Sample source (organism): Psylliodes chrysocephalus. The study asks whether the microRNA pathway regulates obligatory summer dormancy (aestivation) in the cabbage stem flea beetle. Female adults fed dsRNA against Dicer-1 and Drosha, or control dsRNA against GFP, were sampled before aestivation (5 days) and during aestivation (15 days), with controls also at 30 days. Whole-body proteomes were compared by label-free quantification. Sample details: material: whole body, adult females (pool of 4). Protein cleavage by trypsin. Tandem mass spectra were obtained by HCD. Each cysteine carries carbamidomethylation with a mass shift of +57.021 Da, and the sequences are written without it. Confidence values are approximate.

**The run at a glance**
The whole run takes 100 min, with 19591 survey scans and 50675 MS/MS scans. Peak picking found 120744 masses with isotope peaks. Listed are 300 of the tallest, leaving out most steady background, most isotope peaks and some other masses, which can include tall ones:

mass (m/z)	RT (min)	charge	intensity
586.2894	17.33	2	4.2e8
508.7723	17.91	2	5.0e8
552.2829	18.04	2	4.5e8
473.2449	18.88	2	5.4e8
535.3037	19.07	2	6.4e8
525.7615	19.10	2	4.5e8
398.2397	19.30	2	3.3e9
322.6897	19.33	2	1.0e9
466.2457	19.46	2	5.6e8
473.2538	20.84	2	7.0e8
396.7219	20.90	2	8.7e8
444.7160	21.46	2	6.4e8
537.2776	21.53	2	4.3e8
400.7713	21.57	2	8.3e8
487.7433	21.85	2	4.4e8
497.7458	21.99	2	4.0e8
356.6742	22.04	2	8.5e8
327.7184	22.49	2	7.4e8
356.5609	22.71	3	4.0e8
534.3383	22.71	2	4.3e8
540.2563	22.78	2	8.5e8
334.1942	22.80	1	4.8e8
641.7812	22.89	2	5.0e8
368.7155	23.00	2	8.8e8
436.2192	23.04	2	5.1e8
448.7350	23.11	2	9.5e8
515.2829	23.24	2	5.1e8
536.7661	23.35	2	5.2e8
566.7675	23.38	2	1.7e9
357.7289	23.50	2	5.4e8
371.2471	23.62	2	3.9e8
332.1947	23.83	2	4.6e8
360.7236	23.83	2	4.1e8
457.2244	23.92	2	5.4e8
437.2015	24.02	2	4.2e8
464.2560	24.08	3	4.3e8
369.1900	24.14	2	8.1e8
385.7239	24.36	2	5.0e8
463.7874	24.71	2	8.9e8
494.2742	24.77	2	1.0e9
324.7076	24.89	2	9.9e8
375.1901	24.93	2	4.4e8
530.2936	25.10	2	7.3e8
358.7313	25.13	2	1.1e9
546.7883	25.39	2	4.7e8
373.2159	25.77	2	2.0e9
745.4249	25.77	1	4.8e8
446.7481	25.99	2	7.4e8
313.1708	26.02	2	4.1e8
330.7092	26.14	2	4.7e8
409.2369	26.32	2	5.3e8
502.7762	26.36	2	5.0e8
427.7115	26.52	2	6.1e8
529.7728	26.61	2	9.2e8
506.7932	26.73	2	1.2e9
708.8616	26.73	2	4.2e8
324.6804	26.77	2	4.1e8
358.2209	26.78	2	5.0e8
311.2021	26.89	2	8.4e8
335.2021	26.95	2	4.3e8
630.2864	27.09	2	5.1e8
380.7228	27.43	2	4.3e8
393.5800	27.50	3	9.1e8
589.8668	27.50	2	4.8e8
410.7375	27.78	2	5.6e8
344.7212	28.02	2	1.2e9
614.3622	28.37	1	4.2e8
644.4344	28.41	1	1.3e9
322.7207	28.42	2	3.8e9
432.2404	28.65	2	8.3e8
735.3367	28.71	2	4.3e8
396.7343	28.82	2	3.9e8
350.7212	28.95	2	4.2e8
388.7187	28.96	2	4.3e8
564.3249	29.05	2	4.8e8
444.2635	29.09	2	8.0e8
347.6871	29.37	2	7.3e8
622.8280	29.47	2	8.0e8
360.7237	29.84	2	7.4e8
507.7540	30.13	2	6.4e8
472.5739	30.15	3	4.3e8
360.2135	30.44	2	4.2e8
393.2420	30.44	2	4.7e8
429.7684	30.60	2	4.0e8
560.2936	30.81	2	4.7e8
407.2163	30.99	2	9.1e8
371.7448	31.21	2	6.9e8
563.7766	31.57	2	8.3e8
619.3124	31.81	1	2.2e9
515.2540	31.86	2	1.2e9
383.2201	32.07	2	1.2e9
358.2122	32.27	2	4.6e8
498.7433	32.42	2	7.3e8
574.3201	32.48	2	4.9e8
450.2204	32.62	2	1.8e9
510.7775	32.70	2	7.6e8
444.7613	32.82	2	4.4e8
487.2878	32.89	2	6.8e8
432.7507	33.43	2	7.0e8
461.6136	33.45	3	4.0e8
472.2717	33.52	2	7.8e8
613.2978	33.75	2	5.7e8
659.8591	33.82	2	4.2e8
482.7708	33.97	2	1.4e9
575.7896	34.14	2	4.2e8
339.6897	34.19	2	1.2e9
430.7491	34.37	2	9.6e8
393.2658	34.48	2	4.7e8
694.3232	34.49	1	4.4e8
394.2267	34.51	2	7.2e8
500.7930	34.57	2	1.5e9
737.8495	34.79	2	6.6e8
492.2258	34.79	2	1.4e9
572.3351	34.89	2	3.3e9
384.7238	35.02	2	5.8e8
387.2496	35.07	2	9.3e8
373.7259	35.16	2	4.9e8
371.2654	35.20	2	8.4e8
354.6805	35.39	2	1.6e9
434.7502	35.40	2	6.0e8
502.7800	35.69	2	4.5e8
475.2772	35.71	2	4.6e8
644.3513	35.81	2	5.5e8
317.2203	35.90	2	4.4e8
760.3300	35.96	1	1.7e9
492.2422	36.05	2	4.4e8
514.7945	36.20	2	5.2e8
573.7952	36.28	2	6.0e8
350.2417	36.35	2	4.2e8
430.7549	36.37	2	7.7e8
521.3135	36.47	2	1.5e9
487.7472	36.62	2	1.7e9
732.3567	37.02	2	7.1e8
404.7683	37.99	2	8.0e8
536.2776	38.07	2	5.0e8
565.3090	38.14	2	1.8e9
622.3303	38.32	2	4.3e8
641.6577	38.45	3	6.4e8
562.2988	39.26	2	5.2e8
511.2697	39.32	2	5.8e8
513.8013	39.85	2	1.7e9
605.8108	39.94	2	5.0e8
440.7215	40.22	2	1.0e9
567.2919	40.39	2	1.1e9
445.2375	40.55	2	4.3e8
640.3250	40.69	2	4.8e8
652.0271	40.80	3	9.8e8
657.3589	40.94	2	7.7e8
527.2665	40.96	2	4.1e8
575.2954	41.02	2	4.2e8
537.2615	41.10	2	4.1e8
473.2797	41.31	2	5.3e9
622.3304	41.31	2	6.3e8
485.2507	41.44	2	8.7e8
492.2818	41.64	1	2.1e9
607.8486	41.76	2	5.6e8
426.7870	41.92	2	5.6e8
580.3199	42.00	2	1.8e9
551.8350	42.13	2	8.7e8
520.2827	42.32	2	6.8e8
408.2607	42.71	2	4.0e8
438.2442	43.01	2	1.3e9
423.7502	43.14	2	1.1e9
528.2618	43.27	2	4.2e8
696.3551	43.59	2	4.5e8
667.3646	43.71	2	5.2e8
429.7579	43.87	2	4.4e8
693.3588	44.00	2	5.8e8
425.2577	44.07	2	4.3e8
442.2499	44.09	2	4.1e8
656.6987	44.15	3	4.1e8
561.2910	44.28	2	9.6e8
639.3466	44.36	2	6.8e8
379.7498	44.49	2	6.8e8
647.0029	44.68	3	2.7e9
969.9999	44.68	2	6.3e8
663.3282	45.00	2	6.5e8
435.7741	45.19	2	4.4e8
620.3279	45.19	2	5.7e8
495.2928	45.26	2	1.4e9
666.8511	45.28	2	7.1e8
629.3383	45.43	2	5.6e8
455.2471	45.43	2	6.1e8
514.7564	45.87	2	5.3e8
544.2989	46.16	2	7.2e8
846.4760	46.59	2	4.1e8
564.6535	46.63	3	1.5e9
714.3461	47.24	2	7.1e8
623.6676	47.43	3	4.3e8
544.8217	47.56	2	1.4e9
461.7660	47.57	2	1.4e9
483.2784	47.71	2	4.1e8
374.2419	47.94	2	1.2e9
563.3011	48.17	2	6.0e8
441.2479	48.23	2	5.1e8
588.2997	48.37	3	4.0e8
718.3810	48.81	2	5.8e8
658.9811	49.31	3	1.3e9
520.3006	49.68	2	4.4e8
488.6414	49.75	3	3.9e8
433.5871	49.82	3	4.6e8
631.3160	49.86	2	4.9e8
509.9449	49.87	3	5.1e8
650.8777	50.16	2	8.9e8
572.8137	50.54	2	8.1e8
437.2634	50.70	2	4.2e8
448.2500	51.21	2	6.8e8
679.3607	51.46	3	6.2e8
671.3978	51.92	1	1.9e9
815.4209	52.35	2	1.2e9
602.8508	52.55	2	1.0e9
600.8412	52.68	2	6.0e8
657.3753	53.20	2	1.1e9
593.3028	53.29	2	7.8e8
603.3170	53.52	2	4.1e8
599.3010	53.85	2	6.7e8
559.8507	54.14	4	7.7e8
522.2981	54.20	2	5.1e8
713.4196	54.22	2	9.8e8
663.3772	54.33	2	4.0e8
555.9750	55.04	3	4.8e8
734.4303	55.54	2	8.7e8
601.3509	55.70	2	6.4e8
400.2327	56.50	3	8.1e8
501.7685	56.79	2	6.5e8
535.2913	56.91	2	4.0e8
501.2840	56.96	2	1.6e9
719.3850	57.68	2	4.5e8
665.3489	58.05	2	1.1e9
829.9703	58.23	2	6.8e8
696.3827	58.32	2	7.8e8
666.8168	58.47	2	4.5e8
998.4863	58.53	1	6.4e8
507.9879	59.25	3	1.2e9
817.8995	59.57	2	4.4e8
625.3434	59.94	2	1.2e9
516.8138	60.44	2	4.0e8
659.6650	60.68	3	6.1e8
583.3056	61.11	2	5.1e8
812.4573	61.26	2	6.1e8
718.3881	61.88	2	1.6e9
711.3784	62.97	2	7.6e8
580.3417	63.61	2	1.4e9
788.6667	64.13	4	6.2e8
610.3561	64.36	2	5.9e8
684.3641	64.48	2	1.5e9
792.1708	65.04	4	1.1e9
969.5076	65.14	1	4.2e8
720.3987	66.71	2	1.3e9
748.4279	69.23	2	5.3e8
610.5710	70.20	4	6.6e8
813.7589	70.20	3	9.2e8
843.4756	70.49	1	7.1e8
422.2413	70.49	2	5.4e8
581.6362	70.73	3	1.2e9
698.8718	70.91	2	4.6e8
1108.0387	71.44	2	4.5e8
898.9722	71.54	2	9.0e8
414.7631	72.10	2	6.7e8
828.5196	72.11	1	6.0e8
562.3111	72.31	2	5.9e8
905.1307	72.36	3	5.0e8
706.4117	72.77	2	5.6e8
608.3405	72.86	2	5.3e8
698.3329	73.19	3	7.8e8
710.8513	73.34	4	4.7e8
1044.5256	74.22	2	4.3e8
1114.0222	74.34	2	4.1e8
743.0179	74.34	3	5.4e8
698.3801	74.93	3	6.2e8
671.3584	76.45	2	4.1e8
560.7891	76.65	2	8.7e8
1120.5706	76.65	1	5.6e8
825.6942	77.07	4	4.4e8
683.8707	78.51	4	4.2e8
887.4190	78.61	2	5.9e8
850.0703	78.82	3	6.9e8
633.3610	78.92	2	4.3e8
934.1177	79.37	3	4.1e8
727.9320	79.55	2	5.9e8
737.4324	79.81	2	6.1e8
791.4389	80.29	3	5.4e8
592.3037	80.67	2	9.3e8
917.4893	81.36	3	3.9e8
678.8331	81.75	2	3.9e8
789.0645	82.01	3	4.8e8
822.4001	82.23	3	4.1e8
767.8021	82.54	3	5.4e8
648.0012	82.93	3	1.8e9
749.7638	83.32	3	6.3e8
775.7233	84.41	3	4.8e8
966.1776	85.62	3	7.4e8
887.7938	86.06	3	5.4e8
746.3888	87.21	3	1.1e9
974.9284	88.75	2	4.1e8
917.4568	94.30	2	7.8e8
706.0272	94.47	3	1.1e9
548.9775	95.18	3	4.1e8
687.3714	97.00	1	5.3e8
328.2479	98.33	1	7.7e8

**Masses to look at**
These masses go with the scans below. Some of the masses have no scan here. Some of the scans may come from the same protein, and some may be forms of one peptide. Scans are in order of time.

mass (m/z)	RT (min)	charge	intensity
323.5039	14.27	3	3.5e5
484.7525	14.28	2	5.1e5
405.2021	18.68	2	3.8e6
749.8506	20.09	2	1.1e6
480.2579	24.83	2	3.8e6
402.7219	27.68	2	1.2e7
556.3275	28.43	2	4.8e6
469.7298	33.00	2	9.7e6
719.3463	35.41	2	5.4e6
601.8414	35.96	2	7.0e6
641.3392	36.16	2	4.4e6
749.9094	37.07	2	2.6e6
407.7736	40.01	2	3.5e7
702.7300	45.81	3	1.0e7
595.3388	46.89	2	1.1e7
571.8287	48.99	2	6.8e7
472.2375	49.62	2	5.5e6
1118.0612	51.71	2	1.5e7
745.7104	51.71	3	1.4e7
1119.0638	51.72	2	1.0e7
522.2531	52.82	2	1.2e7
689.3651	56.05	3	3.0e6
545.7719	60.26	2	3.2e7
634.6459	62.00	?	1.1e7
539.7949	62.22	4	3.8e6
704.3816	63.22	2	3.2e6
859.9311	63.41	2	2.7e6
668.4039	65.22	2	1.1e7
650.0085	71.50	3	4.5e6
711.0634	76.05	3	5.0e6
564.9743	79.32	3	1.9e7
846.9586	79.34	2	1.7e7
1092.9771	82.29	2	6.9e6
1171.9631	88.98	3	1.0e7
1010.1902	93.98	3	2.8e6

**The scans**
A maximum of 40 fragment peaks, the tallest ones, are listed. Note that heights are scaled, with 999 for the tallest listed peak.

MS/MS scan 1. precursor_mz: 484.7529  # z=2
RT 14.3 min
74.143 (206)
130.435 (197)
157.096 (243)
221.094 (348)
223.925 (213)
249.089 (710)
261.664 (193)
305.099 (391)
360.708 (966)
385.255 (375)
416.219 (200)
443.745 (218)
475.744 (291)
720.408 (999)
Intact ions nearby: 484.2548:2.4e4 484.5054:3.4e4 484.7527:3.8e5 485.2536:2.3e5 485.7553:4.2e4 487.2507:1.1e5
Peptide call: M[Oxidation]TPTHPIR, 0.90
Peak labels:
720.408,y6
360.708,y6++
249.089,b2
385.255,y3
221.094,a2
475.744,precursor-H2O++
261.664,y4++

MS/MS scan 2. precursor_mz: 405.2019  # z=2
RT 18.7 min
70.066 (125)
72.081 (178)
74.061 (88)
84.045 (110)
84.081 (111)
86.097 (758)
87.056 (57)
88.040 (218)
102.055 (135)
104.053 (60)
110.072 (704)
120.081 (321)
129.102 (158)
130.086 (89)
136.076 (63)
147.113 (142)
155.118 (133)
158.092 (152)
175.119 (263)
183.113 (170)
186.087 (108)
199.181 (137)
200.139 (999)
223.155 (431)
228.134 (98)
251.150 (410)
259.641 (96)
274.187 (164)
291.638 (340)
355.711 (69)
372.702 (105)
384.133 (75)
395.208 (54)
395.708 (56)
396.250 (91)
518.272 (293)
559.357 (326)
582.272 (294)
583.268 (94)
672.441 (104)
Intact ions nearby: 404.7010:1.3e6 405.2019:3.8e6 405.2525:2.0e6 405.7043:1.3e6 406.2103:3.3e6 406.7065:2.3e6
Peptide call: NASFDVR at M+1, 0.30
Peak labels:
120.081,imm(F)
518.272,y4-H2O
175.119,y1
88.040,imm(D)
72.081,imm(V)
274.187,y2
158.092,a2
186.087,b2
259.641,y4-H2O++
87.056,a1

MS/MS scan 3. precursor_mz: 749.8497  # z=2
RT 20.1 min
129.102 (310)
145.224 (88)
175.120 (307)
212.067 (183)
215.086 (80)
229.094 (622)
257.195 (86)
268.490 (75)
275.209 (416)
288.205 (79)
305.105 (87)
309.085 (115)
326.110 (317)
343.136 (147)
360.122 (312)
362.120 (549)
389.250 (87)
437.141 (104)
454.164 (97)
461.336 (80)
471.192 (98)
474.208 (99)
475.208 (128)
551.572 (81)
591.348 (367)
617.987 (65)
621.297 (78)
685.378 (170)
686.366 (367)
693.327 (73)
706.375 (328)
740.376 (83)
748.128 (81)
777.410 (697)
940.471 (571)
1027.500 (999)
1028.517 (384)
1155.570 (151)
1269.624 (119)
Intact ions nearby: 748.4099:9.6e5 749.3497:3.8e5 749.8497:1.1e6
Peptide call: NNNQSYADTTTLR at M+1, 0.99
Peak labels:
1027.500,y9
777.410,y7
229.094,b2
940.471,y8
591.348,y5
706.375,y6
326.110,b3-NH3
175.120,y1
212.067,b2-NH3
1155.570,y10
343.136,b3
1269.624,y11
471.192,b4
454.164,b4-NH3
389.250,y3
288.205,y2

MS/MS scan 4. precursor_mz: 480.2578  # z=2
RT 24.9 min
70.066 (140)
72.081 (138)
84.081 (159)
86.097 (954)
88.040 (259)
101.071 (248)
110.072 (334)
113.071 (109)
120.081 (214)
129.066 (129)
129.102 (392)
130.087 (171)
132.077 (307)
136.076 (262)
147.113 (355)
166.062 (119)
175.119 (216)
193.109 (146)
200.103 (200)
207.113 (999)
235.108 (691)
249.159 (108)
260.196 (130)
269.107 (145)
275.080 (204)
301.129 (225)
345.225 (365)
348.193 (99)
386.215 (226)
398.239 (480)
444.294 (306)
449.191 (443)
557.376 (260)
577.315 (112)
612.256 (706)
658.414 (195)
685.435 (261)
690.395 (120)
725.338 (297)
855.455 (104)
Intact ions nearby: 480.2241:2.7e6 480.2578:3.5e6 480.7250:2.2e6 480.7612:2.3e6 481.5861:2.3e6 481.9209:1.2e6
Peptide call: NCQLVGLR, 0.99
Peak labels:
86.097,imm(L/I)
398.239,int QLVG
345.225,y3
444.294,y4
685.435,y6
557.376,y5
101.071,imm(Q)
175.119,y1
275.080,b2
72.081,imm(V)
Probable co-eluting peptide: SFIYGGCR/2 at m/z 480.22, with b2 235.108, b3 348.193, y4 449.191, y5 612.256, y6 725.338

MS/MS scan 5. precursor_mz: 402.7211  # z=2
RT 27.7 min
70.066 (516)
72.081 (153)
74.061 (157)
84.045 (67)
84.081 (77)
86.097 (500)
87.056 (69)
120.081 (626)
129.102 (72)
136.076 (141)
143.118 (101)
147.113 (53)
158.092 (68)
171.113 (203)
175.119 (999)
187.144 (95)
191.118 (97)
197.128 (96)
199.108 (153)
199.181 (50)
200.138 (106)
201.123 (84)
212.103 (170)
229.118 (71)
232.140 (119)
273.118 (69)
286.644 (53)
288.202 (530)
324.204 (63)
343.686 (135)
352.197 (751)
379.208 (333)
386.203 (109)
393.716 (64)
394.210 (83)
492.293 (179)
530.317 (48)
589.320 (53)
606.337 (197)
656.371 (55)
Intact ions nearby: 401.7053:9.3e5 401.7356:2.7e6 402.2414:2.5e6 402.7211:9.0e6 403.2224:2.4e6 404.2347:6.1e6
Peptide call: TPNIFGR, 0.99
Peak labels:
175.119,y1
352.197,y6++
120.081,imm(F)
70.066,imm(P)
86.097,imm(L/I)
379.208,y3
171.113,a2
606.337,y5
492.293,y4
212.103,int PN
74.061,a1
199.108,b2
343.686,y6-NH3++
232.140,y2
394.210,precursor-NH3++
87.056,imm(N)
158.092,y1-NH3
393.716,precursor-H2O++

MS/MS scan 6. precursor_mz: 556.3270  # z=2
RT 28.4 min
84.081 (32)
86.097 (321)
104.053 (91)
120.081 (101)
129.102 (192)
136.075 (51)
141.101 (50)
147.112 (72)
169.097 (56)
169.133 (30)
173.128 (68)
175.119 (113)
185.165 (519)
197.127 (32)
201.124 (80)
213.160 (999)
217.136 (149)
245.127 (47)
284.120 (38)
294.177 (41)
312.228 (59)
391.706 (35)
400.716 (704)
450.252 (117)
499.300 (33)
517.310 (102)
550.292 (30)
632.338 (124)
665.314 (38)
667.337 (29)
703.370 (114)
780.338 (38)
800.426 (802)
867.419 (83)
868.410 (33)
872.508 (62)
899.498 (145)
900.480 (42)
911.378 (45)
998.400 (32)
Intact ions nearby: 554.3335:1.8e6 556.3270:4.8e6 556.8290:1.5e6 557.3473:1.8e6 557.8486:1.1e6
Peptide call: VIVPADTAAVR, 0.99
Peak labels:
213.160,b2
800.426,y8
400.716,y8++
185.165,a2
86.097,imm(L/I)
899.498,y9
632.338,y6
450.252,y9++
703.370,y7
175.119,y1
517.310,y5
312.228,b3
169.097,int PA
141.101,int PA-CO
499.300,y5-H2O
197.127,int VP
169.133,int VP-CO

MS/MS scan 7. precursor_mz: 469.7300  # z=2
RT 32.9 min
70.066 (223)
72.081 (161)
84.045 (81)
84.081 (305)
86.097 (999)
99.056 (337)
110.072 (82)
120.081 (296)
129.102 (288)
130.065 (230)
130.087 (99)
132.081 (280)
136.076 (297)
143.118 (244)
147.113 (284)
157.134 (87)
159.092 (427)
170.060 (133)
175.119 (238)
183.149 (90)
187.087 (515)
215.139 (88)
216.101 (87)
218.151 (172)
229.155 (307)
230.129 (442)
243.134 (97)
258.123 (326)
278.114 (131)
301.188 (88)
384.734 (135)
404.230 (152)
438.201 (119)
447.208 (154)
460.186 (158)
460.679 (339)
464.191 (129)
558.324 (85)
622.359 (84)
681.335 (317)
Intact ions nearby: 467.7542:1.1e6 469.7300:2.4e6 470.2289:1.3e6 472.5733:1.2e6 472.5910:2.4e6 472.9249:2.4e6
Peptide call: AWNYWAK, 0.98
Peak labels:
230.129,a2
159.092,imm(W)
258.123,b2
681.335,y5
84.081,imm(K-NH3)
136.076,imm(Y)
129.102,y1-H2O
147.113,y1
218.151,y2
404.230,y3
464.191,int WNY
130.087,y1-NH3

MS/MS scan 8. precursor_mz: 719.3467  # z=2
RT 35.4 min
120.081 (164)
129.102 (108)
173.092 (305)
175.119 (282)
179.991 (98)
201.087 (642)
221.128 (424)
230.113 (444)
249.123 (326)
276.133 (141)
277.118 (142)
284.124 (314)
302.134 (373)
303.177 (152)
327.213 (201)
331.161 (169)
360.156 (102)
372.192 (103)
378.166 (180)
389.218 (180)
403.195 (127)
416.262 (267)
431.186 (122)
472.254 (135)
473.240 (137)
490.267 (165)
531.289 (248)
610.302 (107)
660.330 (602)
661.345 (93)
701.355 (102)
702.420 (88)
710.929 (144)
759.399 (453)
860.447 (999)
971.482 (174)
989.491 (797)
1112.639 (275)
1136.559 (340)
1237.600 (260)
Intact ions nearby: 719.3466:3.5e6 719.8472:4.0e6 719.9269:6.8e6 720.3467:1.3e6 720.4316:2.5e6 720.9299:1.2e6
Peptide call: AETFETVEDIQR, 0.99
Peak labels:
860.447,y7
989.491,y8
201.087,b2
660.330,y5
759.399,y6
221.128,int TF-CO
302.134,b3
1136.559,y9
249.123,int TF
284.124,b3-H2O
173.092,a2
175.119,y1
416.262,y3
1237.600,y10
531.289,y4
378.166,int ETF
971.482,y8-H2O
120.081,imm(F)
303.177,y2
277.118,int FE
610.302,y10-H2O++
360.156,int ETF-H2O

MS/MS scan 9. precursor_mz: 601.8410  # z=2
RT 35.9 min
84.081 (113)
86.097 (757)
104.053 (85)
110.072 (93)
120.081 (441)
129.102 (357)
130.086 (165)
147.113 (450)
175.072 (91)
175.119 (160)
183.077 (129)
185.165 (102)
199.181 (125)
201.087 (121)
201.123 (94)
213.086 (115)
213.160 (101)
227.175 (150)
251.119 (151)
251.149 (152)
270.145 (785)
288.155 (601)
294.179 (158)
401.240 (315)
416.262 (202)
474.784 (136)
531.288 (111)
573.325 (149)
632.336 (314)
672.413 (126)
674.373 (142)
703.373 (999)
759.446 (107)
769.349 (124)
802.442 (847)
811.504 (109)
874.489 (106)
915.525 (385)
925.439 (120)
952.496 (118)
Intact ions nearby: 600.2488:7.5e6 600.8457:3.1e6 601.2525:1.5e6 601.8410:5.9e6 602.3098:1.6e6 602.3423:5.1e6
Peptide call: SSILVATDVAAR, 0.99
Peak labels:
703.373,y7
802.442,y8
270.145,b3-H2O
86.097,imm(L/I)
288.155,b3
915.525,y9
401.240,b4
632.336,y6
416.262,y4
175.119,y1
227.175,int IL
199.181,int IL-CO
531.288,y5
185.165,int LV-CO
213.160,int LV
201.123,int SI
175.072,b2

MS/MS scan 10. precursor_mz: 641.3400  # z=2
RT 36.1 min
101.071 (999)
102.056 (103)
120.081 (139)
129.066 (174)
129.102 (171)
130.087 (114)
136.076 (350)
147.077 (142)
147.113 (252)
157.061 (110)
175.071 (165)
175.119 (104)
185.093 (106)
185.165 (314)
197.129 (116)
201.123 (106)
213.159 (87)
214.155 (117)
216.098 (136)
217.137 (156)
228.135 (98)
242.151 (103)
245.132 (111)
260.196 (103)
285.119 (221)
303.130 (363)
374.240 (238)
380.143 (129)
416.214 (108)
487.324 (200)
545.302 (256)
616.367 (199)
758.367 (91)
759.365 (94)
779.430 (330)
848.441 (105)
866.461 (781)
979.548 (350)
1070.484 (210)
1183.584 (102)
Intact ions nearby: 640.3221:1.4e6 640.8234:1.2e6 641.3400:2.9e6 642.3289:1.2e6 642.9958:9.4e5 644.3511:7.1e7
Peptide call: SSQLSYEINIK, 0.99
Peak labels:
101.071,imm(Q)
866.461,y7
303.130,b3
979.548,y8
136.076,imm(Y)
779.430,y6
545.302,y9-H2O++
147.113,y1
374.240,y3
285.119,b3-H2O
487.324,y4
616.367,y5
129.102,y1-H2O
175.071,b2
147.077,a2
216.098,int SQ
380.143,int SYE
214.155,int QL-CO
130.087,y1-NH3
157.061,b2-H2O
416.214,b4
201.123,int LS
102.056,imm(E)
260.196,y2
242.151,int QL
228.135,int IN

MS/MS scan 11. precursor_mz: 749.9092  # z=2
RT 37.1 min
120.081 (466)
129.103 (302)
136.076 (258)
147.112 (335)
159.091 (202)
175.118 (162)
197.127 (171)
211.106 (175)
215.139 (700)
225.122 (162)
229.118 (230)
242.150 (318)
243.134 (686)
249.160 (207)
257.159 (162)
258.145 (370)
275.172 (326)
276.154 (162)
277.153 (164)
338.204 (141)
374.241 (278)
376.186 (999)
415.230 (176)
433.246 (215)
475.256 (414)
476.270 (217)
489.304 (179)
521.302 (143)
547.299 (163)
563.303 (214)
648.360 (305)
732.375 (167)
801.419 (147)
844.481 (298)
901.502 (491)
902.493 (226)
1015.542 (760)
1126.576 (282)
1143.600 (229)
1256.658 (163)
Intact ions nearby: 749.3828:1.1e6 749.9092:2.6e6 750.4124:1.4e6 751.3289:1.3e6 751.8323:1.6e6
Peptide call: EILQNGPVTASIEK, 0.99
Peak labels:
1015.542,y10
215.139,a2
243.134,b2
901.502,y9
258.145,y2-H2O
147.112,y1
242.150,int LQ
648.360,y6
129.103,y1-H2O
844.481,y8
1126.576,y11-NH3
1143.600,y11
476.270,y4
563.303,y11-H2O++
197.127,int PV
547.299,y5
276.154,y2
225.122,b2-H2O
338.204,b3-H2O

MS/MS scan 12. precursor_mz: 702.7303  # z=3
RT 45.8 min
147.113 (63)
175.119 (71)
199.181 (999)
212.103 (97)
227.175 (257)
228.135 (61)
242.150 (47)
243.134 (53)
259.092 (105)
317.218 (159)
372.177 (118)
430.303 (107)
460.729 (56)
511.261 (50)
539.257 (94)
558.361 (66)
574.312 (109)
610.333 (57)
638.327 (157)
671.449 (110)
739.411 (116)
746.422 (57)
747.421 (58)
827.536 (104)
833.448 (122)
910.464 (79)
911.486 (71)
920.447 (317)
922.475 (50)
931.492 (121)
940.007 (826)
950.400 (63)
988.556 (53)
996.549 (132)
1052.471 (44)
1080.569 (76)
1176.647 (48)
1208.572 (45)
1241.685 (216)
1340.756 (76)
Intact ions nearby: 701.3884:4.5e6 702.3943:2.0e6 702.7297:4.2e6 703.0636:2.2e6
Peptide call: IIGGVSTHVGNNEGVLQIGIK at M+1, 0.99
Peak labels:
199.181,a2
940.007,y19++
227.175,b2
1241.685,y12
317.218,y3
996.549,y20++
833.448,y16++
931.492,y19-NH3++
739.411,y14++
671.449,y6
430.303,y4
827.536,y8
1340.756,y13
558.361,y5
147.113,y1
228.135,int IGG
747.421,b8-H2O
242.150,int LQ

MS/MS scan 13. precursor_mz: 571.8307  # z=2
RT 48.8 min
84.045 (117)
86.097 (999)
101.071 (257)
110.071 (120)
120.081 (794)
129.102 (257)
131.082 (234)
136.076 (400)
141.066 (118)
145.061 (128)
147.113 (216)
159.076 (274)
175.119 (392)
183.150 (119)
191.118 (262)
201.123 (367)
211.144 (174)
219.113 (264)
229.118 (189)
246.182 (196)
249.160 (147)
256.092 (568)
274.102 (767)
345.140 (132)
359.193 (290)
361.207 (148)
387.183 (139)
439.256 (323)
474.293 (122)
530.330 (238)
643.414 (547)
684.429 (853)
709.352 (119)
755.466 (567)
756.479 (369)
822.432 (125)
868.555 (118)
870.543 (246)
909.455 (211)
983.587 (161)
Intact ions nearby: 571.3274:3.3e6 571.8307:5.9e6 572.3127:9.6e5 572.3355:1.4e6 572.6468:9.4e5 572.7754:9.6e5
Peptide call: SGQNILEIIR, 0.95
Peak labels:
86.097,imm(L/I)
256.092,b3-NH3
643.414,y5
175.119,y1
101.071,imm(Q)
870.543,y7
530.330,y4
145.061,b2
84.045,imm(E-H2O)
Probable co-eluting peptide: ASDIAPLLDVK/2 at m/z 571.33, with y1 147.113, b2 159.076, y2 246.182, b3 274.102, y3 361.207, y4 474.293, y6 684.429, y7 755.466, y8 868.555

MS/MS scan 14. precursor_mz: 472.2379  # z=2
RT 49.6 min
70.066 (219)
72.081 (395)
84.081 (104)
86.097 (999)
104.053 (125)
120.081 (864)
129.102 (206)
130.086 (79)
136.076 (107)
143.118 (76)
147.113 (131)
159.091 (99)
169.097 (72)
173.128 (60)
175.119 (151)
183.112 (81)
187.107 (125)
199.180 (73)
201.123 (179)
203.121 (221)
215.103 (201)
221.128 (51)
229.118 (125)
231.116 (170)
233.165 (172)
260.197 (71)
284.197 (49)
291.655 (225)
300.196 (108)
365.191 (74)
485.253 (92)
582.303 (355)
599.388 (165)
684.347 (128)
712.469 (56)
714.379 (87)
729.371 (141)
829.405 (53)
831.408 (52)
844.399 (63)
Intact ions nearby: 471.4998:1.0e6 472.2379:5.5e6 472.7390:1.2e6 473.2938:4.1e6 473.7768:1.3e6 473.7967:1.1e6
Peptide call: VDFPFYR, 0.98
Peak labels:
120.081,imm(F)
72.081,imm(V)
582.303,y4
291.655,y4++
70.066,imm(P)
215.103,b2
175.119,y1
729.371,y5
187.107,a2
136.076,imm(Y)
485.253,y3
365.191,y5++
844.399,y6

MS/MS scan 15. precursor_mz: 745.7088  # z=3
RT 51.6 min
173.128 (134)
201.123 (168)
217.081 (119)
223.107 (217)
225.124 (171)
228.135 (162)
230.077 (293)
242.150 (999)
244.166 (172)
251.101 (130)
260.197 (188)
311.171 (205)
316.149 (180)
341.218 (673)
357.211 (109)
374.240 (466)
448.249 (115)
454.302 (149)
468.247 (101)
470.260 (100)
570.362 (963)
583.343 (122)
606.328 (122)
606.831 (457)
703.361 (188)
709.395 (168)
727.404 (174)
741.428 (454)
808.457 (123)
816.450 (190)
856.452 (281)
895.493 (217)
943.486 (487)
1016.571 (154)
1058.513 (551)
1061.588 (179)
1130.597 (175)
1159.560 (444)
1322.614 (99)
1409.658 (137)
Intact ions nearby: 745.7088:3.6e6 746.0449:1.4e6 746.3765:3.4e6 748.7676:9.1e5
Peptide call: IQVIEGSVSYTDSDGNPVNLK, 0.99
Peak labels:
242.150,b2
570.362,y5
341.218,b3
1058.513,y10
943.486,y9
374.240,y3
741.428,y7
1159.560,y11
856.452,y8
895.493,b9-H2O
223.107,int SY-CO
311.171,int NPV
260.197,y2
727.404,b7
225.124,b2-NH3
709.395,b7-H2O
228.135,int QV
454.302,b4
1409.658,y13
251.101,int SY
808.457,b8-H2O
583.343,b5
217.081,int TD
357.211,y3-NH3
470.260,int QVIE
1322.614,y12

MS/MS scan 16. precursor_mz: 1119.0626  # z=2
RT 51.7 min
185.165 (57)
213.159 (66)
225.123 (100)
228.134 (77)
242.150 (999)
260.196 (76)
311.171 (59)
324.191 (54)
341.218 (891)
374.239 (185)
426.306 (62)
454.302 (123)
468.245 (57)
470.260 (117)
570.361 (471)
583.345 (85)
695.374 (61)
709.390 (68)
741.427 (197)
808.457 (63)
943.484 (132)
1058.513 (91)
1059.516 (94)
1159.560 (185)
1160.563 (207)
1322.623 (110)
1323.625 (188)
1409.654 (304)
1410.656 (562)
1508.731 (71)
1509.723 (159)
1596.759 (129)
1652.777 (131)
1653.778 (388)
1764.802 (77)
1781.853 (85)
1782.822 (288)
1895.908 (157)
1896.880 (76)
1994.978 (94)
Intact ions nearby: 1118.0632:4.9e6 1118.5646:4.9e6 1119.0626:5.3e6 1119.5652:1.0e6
Peptide call: IQVIEGSVSYTDSDGNPVNLK at M+2, 0.99
Peak labels:
242.150,b2
341.218,b3
1410.656,y13 M+1
570.361,y5
1653.778,y16 M+1
1409.654,y13
1160.563,y11 M+1
741.427,y7
1323.625,y12 M+1
374.239,y3
1159.560,y11
1509.723,y14 M+1
943.484,y9
1652.777,y16
454.302,b4
470.260,int QVIE
1322.623,y12
225.123,b2-NH3
1059.516,y10 M+1
1058.513,y10
583.345,b5
228.134,int QV
1764.802,y17-NH3
260.196,y2
1508.731,y14
709.390,b7-H2O
213.159,int VI
808.457,b8-H2O
426.306,a4
311.171,int NPV
185.165,int VI-CO
324.191,b3-NH3

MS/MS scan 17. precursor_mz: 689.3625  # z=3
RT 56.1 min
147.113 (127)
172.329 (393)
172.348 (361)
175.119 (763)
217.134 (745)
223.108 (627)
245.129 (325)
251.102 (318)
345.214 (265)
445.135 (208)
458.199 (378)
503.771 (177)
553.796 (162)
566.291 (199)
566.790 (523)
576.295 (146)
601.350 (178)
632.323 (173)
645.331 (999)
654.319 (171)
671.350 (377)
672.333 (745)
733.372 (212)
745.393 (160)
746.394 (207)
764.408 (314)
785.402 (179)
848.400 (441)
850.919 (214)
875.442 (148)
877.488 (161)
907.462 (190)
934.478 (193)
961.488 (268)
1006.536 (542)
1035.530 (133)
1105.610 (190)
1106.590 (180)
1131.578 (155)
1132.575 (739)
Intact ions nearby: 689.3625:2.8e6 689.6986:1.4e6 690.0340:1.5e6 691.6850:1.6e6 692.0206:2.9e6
Peptide call: SRPFIYLEVIDTGTEPTK, 0.99
Peak labels:
1006.536,b8
848.400,y8
764.408,b6
961.488,y9
345.214,y3
733.372,y7
746.394,b13++
1105.610,b9
601.350,b5
503.771,b8++
632.323,y6
877.488,b7
147.113,y1

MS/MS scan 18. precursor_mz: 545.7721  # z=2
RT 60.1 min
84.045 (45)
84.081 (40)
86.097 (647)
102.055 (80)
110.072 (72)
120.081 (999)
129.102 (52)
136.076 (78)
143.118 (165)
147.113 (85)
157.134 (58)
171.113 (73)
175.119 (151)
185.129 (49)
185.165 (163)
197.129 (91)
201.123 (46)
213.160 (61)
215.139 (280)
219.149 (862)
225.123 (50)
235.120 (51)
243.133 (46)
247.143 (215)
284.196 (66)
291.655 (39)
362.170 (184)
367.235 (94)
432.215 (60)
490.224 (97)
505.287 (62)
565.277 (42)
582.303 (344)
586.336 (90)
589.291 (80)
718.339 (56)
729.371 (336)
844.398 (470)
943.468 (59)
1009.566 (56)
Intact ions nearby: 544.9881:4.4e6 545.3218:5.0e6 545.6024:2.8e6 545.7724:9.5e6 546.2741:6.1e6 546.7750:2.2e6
Relative to scan 14, this peptide measures about 147.07 Da heavier. The peaks in common include scan 14's y1, y4, y4++, y5 and y6. Moved by the same mass: scan 14's b2 to 362.170 (b3 here).
Peptide call: FVDFPFYR, 0.99
Peak labels:
120.081,imm(F)
219.149,a2
844.398,y6
582.303,y4
729.371,y5
247.143,b2
362.170,b3
175.119,y1
136.076,imm(Y)
943.468,y7
565.277,y4-NH3
291.655,y4++

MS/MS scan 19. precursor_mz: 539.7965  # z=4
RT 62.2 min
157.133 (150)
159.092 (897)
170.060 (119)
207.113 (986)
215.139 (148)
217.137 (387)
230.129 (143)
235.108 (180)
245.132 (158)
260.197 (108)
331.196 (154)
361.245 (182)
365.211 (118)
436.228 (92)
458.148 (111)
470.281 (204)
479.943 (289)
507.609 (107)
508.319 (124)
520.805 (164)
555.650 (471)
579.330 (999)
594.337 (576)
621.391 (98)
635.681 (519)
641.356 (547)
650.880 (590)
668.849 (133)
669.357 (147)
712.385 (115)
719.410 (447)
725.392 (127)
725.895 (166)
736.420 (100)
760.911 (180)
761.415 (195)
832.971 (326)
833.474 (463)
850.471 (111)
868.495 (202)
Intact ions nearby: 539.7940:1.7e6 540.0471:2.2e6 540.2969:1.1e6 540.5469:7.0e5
Peptide call: AYWAGGLHLFTPLPFRPGR, 0.99
Peak labels:
579.330,y16+++
207.113,a2
159.092,imm(W)
650.880,y11++
594.337,y10++
641.356,y17+++
555.650,y15+++
833.474,y15++ M+1
719.410,y12++
832.971,y15++
479.943,y12+++
470.281,y8++
868.495,y16++
235.108,b2
520.805,y9++
365.211,y6++
712.385,y6-NH3

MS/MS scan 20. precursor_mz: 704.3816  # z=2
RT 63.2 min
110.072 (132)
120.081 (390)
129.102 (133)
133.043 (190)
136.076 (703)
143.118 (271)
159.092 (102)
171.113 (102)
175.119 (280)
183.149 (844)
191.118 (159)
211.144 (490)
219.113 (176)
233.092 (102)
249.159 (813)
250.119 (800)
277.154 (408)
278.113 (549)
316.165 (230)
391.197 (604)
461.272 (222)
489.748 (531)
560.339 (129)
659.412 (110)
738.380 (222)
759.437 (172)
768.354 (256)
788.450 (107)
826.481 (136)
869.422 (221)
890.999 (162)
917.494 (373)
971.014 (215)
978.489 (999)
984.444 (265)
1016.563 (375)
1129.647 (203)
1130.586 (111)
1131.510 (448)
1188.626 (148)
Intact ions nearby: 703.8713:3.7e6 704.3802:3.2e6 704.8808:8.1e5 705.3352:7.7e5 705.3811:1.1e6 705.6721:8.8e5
Peptide call: NYLVEEVVSNLK at M+1, 0.99
Peak labels:
250.119,a2
136.076,imm(Y)
391.197,b3
278.113,b2
1016.563,y9
917.494,y8
461.272,y4
1129.647,y10
129.102,y1-H2O
560.339,y5
659.412,y6
788.450,y7

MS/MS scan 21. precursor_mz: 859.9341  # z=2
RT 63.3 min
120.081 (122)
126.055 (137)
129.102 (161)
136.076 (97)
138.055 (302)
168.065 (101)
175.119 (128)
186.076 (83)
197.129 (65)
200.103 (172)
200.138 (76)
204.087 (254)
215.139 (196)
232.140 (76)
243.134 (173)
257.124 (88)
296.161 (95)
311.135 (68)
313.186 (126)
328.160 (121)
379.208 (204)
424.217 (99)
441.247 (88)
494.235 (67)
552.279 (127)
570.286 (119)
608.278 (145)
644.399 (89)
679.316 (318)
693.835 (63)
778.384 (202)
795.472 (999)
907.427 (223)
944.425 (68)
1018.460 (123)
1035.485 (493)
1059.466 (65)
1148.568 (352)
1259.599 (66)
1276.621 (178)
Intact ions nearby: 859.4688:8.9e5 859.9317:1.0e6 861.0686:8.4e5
Peptide call: ELAQQIQEVANDFGR at M+1, 0.99
Peak labels:
1035.485,y9
1148.568,y10
679.316,y6
907.427,y8
379.208,y3
778.384,y7
215.139,a2
1276.621,y11
243.134,b2
200.103,int AQ
608.278,y5
175.119,y1
552.279,b5-H2O
313.186,int LAQ
1018.460,y9-NH3
120.081,imm(F)
328.160,int AQQ
570.286,b5
424.217,b4-H2O
296.161,b3-H2O
257.124,int QQ
441.247,int LAQQ
232.140,y2
494.235,y4
1259.599,y11-NH3
693.835,y12-H2O++

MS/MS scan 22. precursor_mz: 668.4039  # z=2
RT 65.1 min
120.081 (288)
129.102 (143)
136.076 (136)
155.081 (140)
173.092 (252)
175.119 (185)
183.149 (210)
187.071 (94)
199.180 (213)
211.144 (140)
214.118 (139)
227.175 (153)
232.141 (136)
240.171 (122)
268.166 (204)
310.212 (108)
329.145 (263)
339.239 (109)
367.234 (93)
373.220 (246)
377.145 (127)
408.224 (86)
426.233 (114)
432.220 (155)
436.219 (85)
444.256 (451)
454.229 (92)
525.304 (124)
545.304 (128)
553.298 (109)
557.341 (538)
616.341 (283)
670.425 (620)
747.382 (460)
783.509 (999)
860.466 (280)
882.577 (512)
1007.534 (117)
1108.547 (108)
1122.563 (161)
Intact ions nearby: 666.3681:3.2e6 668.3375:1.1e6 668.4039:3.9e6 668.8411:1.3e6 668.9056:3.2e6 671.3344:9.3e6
Peptide call: GEGPIVLILAPTR, 0.99
Peak labels:
783.509,y7
670.425,y6
557.341,y5
882.577,y8
444.256,y4
373.220,y3
199.180,int LI-CO
183.149,int PI-CO
268.166,int GPI
175.119,y1
227.175,int LI
155.081,int GP
211.144,int PI
525.304,a6
426.233,a5
553.298,b6
310.212,int PIV
187.071,b2
367.234,int GPIV
454.229,b5
436.219,b5-H2O

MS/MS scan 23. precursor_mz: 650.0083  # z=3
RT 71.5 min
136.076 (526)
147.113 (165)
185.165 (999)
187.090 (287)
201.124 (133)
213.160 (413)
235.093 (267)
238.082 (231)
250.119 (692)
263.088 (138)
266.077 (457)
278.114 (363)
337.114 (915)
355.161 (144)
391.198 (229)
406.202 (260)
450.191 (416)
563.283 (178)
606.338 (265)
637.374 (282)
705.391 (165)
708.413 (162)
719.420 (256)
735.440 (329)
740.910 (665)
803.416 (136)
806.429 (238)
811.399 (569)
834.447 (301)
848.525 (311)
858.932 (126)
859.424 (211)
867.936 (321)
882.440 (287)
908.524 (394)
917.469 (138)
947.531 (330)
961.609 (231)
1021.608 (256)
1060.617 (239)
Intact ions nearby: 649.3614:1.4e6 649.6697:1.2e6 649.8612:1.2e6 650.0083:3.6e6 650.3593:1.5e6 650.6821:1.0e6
Peptide call: IVEYMNHLIDLGVAGFR at M+1, 0.99
Peak labels:
185.165,a2
136.076,imm(Y)
213.160,b2
947.531,y9
867.936,y15++
834.447,y8
606.338,y6
719.420,y7
1060.617,y10
859.424,y15-NH3++
917.469,y16++
803.416,y14++
858.932,y15-H2O++

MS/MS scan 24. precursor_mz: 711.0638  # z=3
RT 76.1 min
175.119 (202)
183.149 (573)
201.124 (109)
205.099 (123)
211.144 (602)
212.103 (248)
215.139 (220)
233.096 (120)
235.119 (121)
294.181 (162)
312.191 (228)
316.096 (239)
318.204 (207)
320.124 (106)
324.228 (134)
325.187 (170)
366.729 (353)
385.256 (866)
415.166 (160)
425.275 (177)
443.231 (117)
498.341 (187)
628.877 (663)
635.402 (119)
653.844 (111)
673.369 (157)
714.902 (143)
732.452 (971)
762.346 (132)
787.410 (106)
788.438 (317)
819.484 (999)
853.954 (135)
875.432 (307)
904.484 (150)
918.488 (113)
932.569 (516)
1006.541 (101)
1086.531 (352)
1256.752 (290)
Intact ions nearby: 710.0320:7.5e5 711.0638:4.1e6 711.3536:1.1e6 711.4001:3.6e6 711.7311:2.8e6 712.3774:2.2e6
Peptide call: LPLTMFGDPNLLSPHIPLR, 0.99
Peak labels:
819.484,y7
732.452,y6
385.256,y3
628.877,y11++
211.144,b2
183.149,a2
932.569,y8
366.729,y6++
1086.531,b10
788.438,y14++
875.432,b8
1256.752,y11
212.103,int PN
312.191,int PLT
215.139,int LT
318.204,y5++
175.119,y1
498.341,y4
425.275,b4
325.187,int PNL
294.181,int PLT-H2O
673.369,y18+++
904.484,y16++
714.902,y13++
853.954,y15++
324.228,b3
205.099,int FG
235.119,int PH
233.096,int TM
635.402,y5
443.231,int PLTM
201.124,int LS
320.124,int FGD

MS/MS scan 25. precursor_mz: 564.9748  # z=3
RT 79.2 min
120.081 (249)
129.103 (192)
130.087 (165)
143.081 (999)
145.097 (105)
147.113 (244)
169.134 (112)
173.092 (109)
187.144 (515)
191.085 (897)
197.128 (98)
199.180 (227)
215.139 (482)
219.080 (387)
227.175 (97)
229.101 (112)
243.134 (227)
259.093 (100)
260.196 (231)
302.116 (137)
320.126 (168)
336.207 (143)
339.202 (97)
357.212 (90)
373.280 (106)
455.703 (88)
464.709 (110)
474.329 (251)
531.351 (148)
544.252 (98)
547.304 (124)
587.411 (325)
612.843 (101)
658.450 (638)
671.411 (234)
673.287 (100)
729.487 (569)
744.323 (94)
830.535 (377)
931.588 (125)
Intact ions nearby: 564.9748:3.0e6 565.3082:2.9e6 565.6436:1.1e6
Peptide call: SMTLEEATTAALTILK, 0.99
Peak labels:
143.081,int AA
191.085,a2
658.450,y6
729.487,y7
187.144,y3++
215.139,int TL
219.080,b2
830.535,y8
587.411,y5
474.329,y4
147.113,y1
260.196,y2
199.180,int IL-CO
243.134,int LE
129.103,y1-H2O
320.126,b3
130.087,y1-NH3
302.116,b3-H2O
931.588,y9
173.092,int AT
373.280,y3
145.097,int AT-CO
259.093,int EE
673.287,b6-H2O
197.128,int TL-H2O
227.175,int IL
744.323,b7-H2O
357.212,int TAAL

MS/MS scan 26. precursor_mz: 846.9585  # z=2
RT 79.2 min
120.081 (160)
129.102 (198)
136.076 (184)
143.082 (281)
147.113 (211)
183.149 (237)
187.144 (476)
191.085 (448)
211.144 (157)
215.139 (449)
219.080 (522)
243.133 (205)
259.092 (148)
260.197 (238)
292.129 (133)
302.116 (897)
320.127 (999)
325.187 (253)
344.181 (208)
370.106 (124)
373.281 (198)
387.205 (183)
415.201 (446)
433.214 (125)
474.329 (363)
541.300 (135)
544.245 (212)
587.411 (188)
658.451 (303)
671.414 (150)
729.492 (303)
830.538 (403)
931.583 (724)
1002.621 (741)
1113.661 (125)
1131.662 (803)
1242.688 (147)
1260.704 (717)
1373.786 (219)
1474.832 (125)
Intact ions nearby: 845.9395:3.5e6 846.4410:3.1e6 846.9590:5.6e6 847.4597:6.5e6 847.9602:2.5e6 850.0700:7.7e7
The same neutral mass as scan 25, in a different charge state and at about the same time. The peaks in common include scan 25's y2, y3, y4, y5, y6, y7, y8 and y9.
Peptide call: SMTLEEATTAALTILK, 0.99
Peak labels:
320.127,b3
302.116,b3-H2O
1131.662,y11
1002.621,y10
931.583,y9
1260.704,y12
219.080,b2
187.144,int TL-CO
215.139,int TL
191.085,a2
415.201,b4-H2O
830.538,y8
474.329,y4
658.451,y6
729.492,y7
143.082,int AA
260.197,y2
1373.786,y13
544.245,b5-H2O
147.113,y1
344.181,int TLE
243.133,int LE
129.102,y1-H2O
373.281,y3
587.411,y5
259.092,int EE
1242.688,y12-H2O
292.129,a3
433.214,b4
1113.661,y11-H2O
1474.832,y14

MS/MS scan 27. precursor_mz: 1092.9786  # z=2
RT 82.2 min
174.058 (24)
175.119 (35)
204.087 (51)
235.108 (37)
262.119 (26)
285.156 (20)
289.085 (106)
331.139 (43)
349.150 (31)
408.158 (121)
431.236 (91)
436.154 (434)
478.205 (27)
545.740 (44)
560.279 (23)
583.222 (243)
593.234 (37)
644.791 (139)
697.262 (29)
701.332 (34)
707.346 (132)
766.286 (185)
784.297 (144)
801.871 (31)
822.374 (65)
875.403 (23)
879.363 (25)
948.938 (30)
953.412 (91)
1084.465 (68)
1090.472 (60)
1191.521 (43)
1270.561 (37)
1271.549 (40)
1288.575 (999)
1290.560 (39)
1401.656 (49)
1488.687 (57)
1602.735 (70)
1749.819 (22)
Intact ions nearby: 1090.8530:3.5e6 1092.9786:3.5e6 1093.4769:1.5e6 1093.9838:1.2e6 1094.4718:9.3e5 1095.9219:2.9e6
Peptide call: [Acetyl]-MDFFNSIPTHMDFEGQAR, 0.99
Peak labels:
1288.575,y11
436.154,b3
583.222,b4
766.286,b6-H2O
784.297,b6
644.791,y11++
707.346,y6
408.158,a3
289.085,b2
431.236,y4
953.412,y8
1602.735,y14
1084.465,precursor-NH3++
822.374,y7
1090.472,y9
1488.687,y13
1401.656,y12
545.740,y9++
331.139,int FNS-H2O
1191.521,y10
1271.549,y11-NH3
1270.561,y11-H2O
175.119,y1
701.332,y12++
801.871,y14++
349.150,int FNS
948.938,y16++
697.262,b5
262.119,int FN
879.363,b7-H2O
174.058,b1
560.279,y5
875.403,y15++

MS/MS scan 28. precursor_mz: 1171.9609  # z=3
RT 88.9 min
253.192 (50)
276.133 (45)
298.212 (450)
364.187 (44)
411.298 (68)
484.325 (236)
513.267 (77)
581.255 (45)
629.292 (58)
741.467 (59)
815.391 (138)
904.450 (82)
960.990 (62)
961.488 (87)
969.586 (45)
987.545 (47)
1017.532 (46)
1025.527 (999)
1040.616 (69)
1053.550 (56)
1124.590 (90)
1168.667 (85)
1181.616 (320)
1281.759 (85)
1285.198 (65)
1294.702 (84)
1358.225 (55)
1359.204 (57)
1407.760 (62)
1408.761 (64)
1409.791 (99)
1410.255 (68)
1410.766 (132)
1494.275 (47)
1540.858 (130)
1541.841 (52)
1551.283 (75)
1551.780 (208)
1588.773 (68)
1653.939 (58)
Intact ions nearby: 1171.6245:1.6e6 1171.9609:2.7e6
Peptide call: no confident match

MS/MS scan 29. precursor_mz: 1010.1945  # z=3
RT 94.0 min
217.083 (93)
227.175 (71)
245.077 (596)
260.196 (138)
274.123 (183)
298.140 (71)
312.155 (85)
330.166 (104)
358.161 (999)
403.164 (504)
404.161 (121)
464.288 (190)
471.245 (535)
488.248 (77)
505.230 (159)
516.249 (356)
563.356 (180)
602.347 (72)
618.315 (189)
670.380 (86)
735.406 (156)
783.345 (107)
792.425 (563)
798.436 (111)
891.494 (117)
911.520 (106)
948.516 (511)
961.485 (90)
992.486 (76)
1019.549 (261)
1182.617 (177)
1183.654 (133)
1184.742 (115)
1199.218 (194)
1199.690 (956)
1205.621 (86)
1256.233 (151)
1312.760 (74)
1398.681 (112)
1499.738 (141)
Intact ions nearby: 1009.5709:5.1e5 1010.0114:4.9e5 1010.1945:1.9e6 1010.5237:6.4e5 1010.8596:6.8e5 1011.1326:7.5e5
Peptide call: DEIIFPTTGSLLQLTSEYAGVGGDVGFLK at M+1, 0.99
Peak labels:
358.161,b3
245.077,b2
792.425,y8
471.245,b4
948.516,y10
1019.549,y11
464.288,y4
618.315,b5
563.356,y5
1182.617,y12
735.406,y7
1499.738,y15
260.196,y2
891.494,y9
1398.681,y14
330.166,a3
217.083,a2
1205.621,y24++
227.175,int II

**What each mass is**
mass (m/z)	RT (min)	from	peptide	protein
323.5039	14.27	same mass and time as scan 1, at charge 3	M[Oxidation]TPTHPIR	14-3-3 protein zeta (A0A9P0G881)
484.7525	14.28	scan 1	M[Oxidation]TPTHPIR	14-3-3 protein zeta (A0A9P0G881)
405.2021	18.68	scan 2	NASFDVR at M+1 (only a guess)	POTRA domain-containing protein (A0A9P0DDY3), if the peptide is right
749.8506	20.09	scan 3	NNNQSYADTTTLR at M+1	RNA helicase (A0A9P0GH16)
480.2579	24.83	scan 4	NCQLVGLR	Alpha-amylase (A0A9P0GHB7)
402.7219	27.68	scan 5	TPNIFGR	POTRA domain-containing protein (A0A9P0DDY3)
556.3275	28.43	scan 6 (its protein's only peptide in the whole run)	VIVPADTAAVR	Uncharacterized protein (A0A9P0GI90) (rests on one peptide)
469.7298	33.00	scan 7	AWNYWAK	Peptidase C1A papain C-terminal domain-containing protein (A0A9P0GID6)
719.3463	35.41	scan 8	AETFETVEDIQR	Peptidase C1A papain C-terminal domain-containing protein (A0A9P0GID6)
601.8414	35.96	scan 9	SSILVATDVAAR	RNA helicase (A0A9P0GH16)
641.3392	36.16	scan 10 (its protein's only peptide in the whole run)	SSQLSYEINIK	RING-type domain-containing protein (A0A9P0CYV5) (rests on one peptide)
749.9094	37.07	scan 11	EILQNGPVTASIEK	Peptidase C1A papain C-terminal domain-containing protein (A0A9P0GID6)
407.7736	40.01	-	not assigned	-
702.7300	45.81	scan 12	IIGGVSTHVGNNEGVLQIGIK at M+1	POTRA domain-containing protein (A0A9P0DDY3)
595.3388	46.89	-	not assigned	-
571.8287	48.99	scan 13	SGQNILEIIR	POTRA domain-containing protein (A0A9P0DDY3)
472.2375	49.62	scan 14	VDFPFYR	Peptidase C1A papain C-terminal domain-containing protein (A0A9P0GID6)
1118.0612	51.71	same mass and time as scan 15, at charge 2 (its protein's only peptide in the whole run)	IQVIEGSVSYTDSDGNPVNLK	Uncharacterized protein (A0A9P0GCT4) (rests on one peptide)
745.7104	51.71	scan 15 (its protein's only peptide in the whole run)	IQVIEGSVSYTDSDGNPVNLK	Uncharacterized protein (A0A9P0GCT4) (rests on one peptide)
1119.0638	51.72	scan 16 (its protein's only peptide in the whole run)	IQVIEGSVSYTDSDGNPVNLK at M+2	Uncharacterized protein (A0A9P0GCT4) (rests on one peptide)
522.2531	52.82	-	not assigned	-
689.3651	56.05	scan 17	SRPFIYLEVIDTGTEPTK	Alpha-amylase (A0A9P0GHB7)
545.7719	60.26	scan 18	FVDFPFYR	Peptidase C1A papain C-terminal domain-containing protein (A0A9P0GID6)
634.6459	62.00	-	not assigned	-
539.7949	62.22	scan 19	AYWAGGLHLFTPLPFRPGR	POTRA domain-containing protein (A0A9P0DDY3)
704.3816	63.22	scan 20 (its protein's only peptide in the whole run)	NYLVEEVVSNLK at M+1	RING-type domain-containing protein (A0A9P0CYV5) (rests on one peptide)
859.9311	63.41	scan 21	ELAQQIQEVANDFGR at M+1	RNA helicase (A0A9P0GH16)
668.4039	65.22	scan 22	GEGPIVLILAPTR	RNA helicase (A0A9P0GH16)
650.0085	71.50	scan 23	IVEYMNHLIDLGVAGFR at M+1	Alpha-amylase (A0A9P0GHB7)
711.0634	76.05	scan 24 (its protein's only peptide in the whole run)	LPLTMFGDPNLLSPHIPLR	TIP41-like protein (A0A9P0GBY4) (rests on one peptide)
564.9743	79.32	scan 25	SMTLEEATTAALTILK	Proteasome subunit alpha type (A0A9P0G9H0)
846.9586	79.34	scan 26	SMTLEEATTAALTILK	Proteasome subunit alpha type (A0A9P0G9H0)
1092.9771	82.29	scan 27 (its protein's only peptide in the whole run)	[Acetyl]-MDFFNSIPTHMDFEGQAR	Signal peptidase complex subunit 1 (A0A9P0CIJ6) (rests on one peptide)
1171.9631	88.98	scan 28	not assigned	-
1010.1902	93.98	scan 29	DEIIFPTTGSLLQLTSEYAGVGGDVGFLK at M+1	POTRA domain-containing protein (A0A9P0DDY3)

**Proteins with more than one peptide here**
- Scans 3, 9, 21 and 22: 4 peptides of RNA helicase (PSYICH_LOCUS13022, A0A9P0GH16). These scans cover residues 72-84, 206-233 and 435-446 of its 565 residues.
- Scans 4, 17 and 23: 3 peptides of Alpha-amylase (PSYICH_LOCUS10094, A0A9P0GHB7). These scans cover residues 163-170, 183-199 and 231-248 of its 486 residues.
- Scans 5, 12, 13, 19 and 29: 5 peptides of POTRA domain-containing protein (PSYICH_LOCUS14960, A0A9P0DDY3). These scans cover residues 125-152, 267-295, 365-383 and 408-417 of its 467 residues. Scan 2 may belong here too.
- Scans 7, 8, 11, 14 and 18: 5 peptides of Peptidase C1A papain C-terminal domain-containing protein (PSYICH_LOCUS11231, A0A9P0GID6). These scans cover residues 105-111 and 178-211 of its 280 residues.
- Scans 10 and 20: 2 peptides of RING-type domain-containing protein (PSYICH_LOCUS12629, A0A9P0CYV5). These scans cover residues 346-357 and 521-531 of its 664 residues.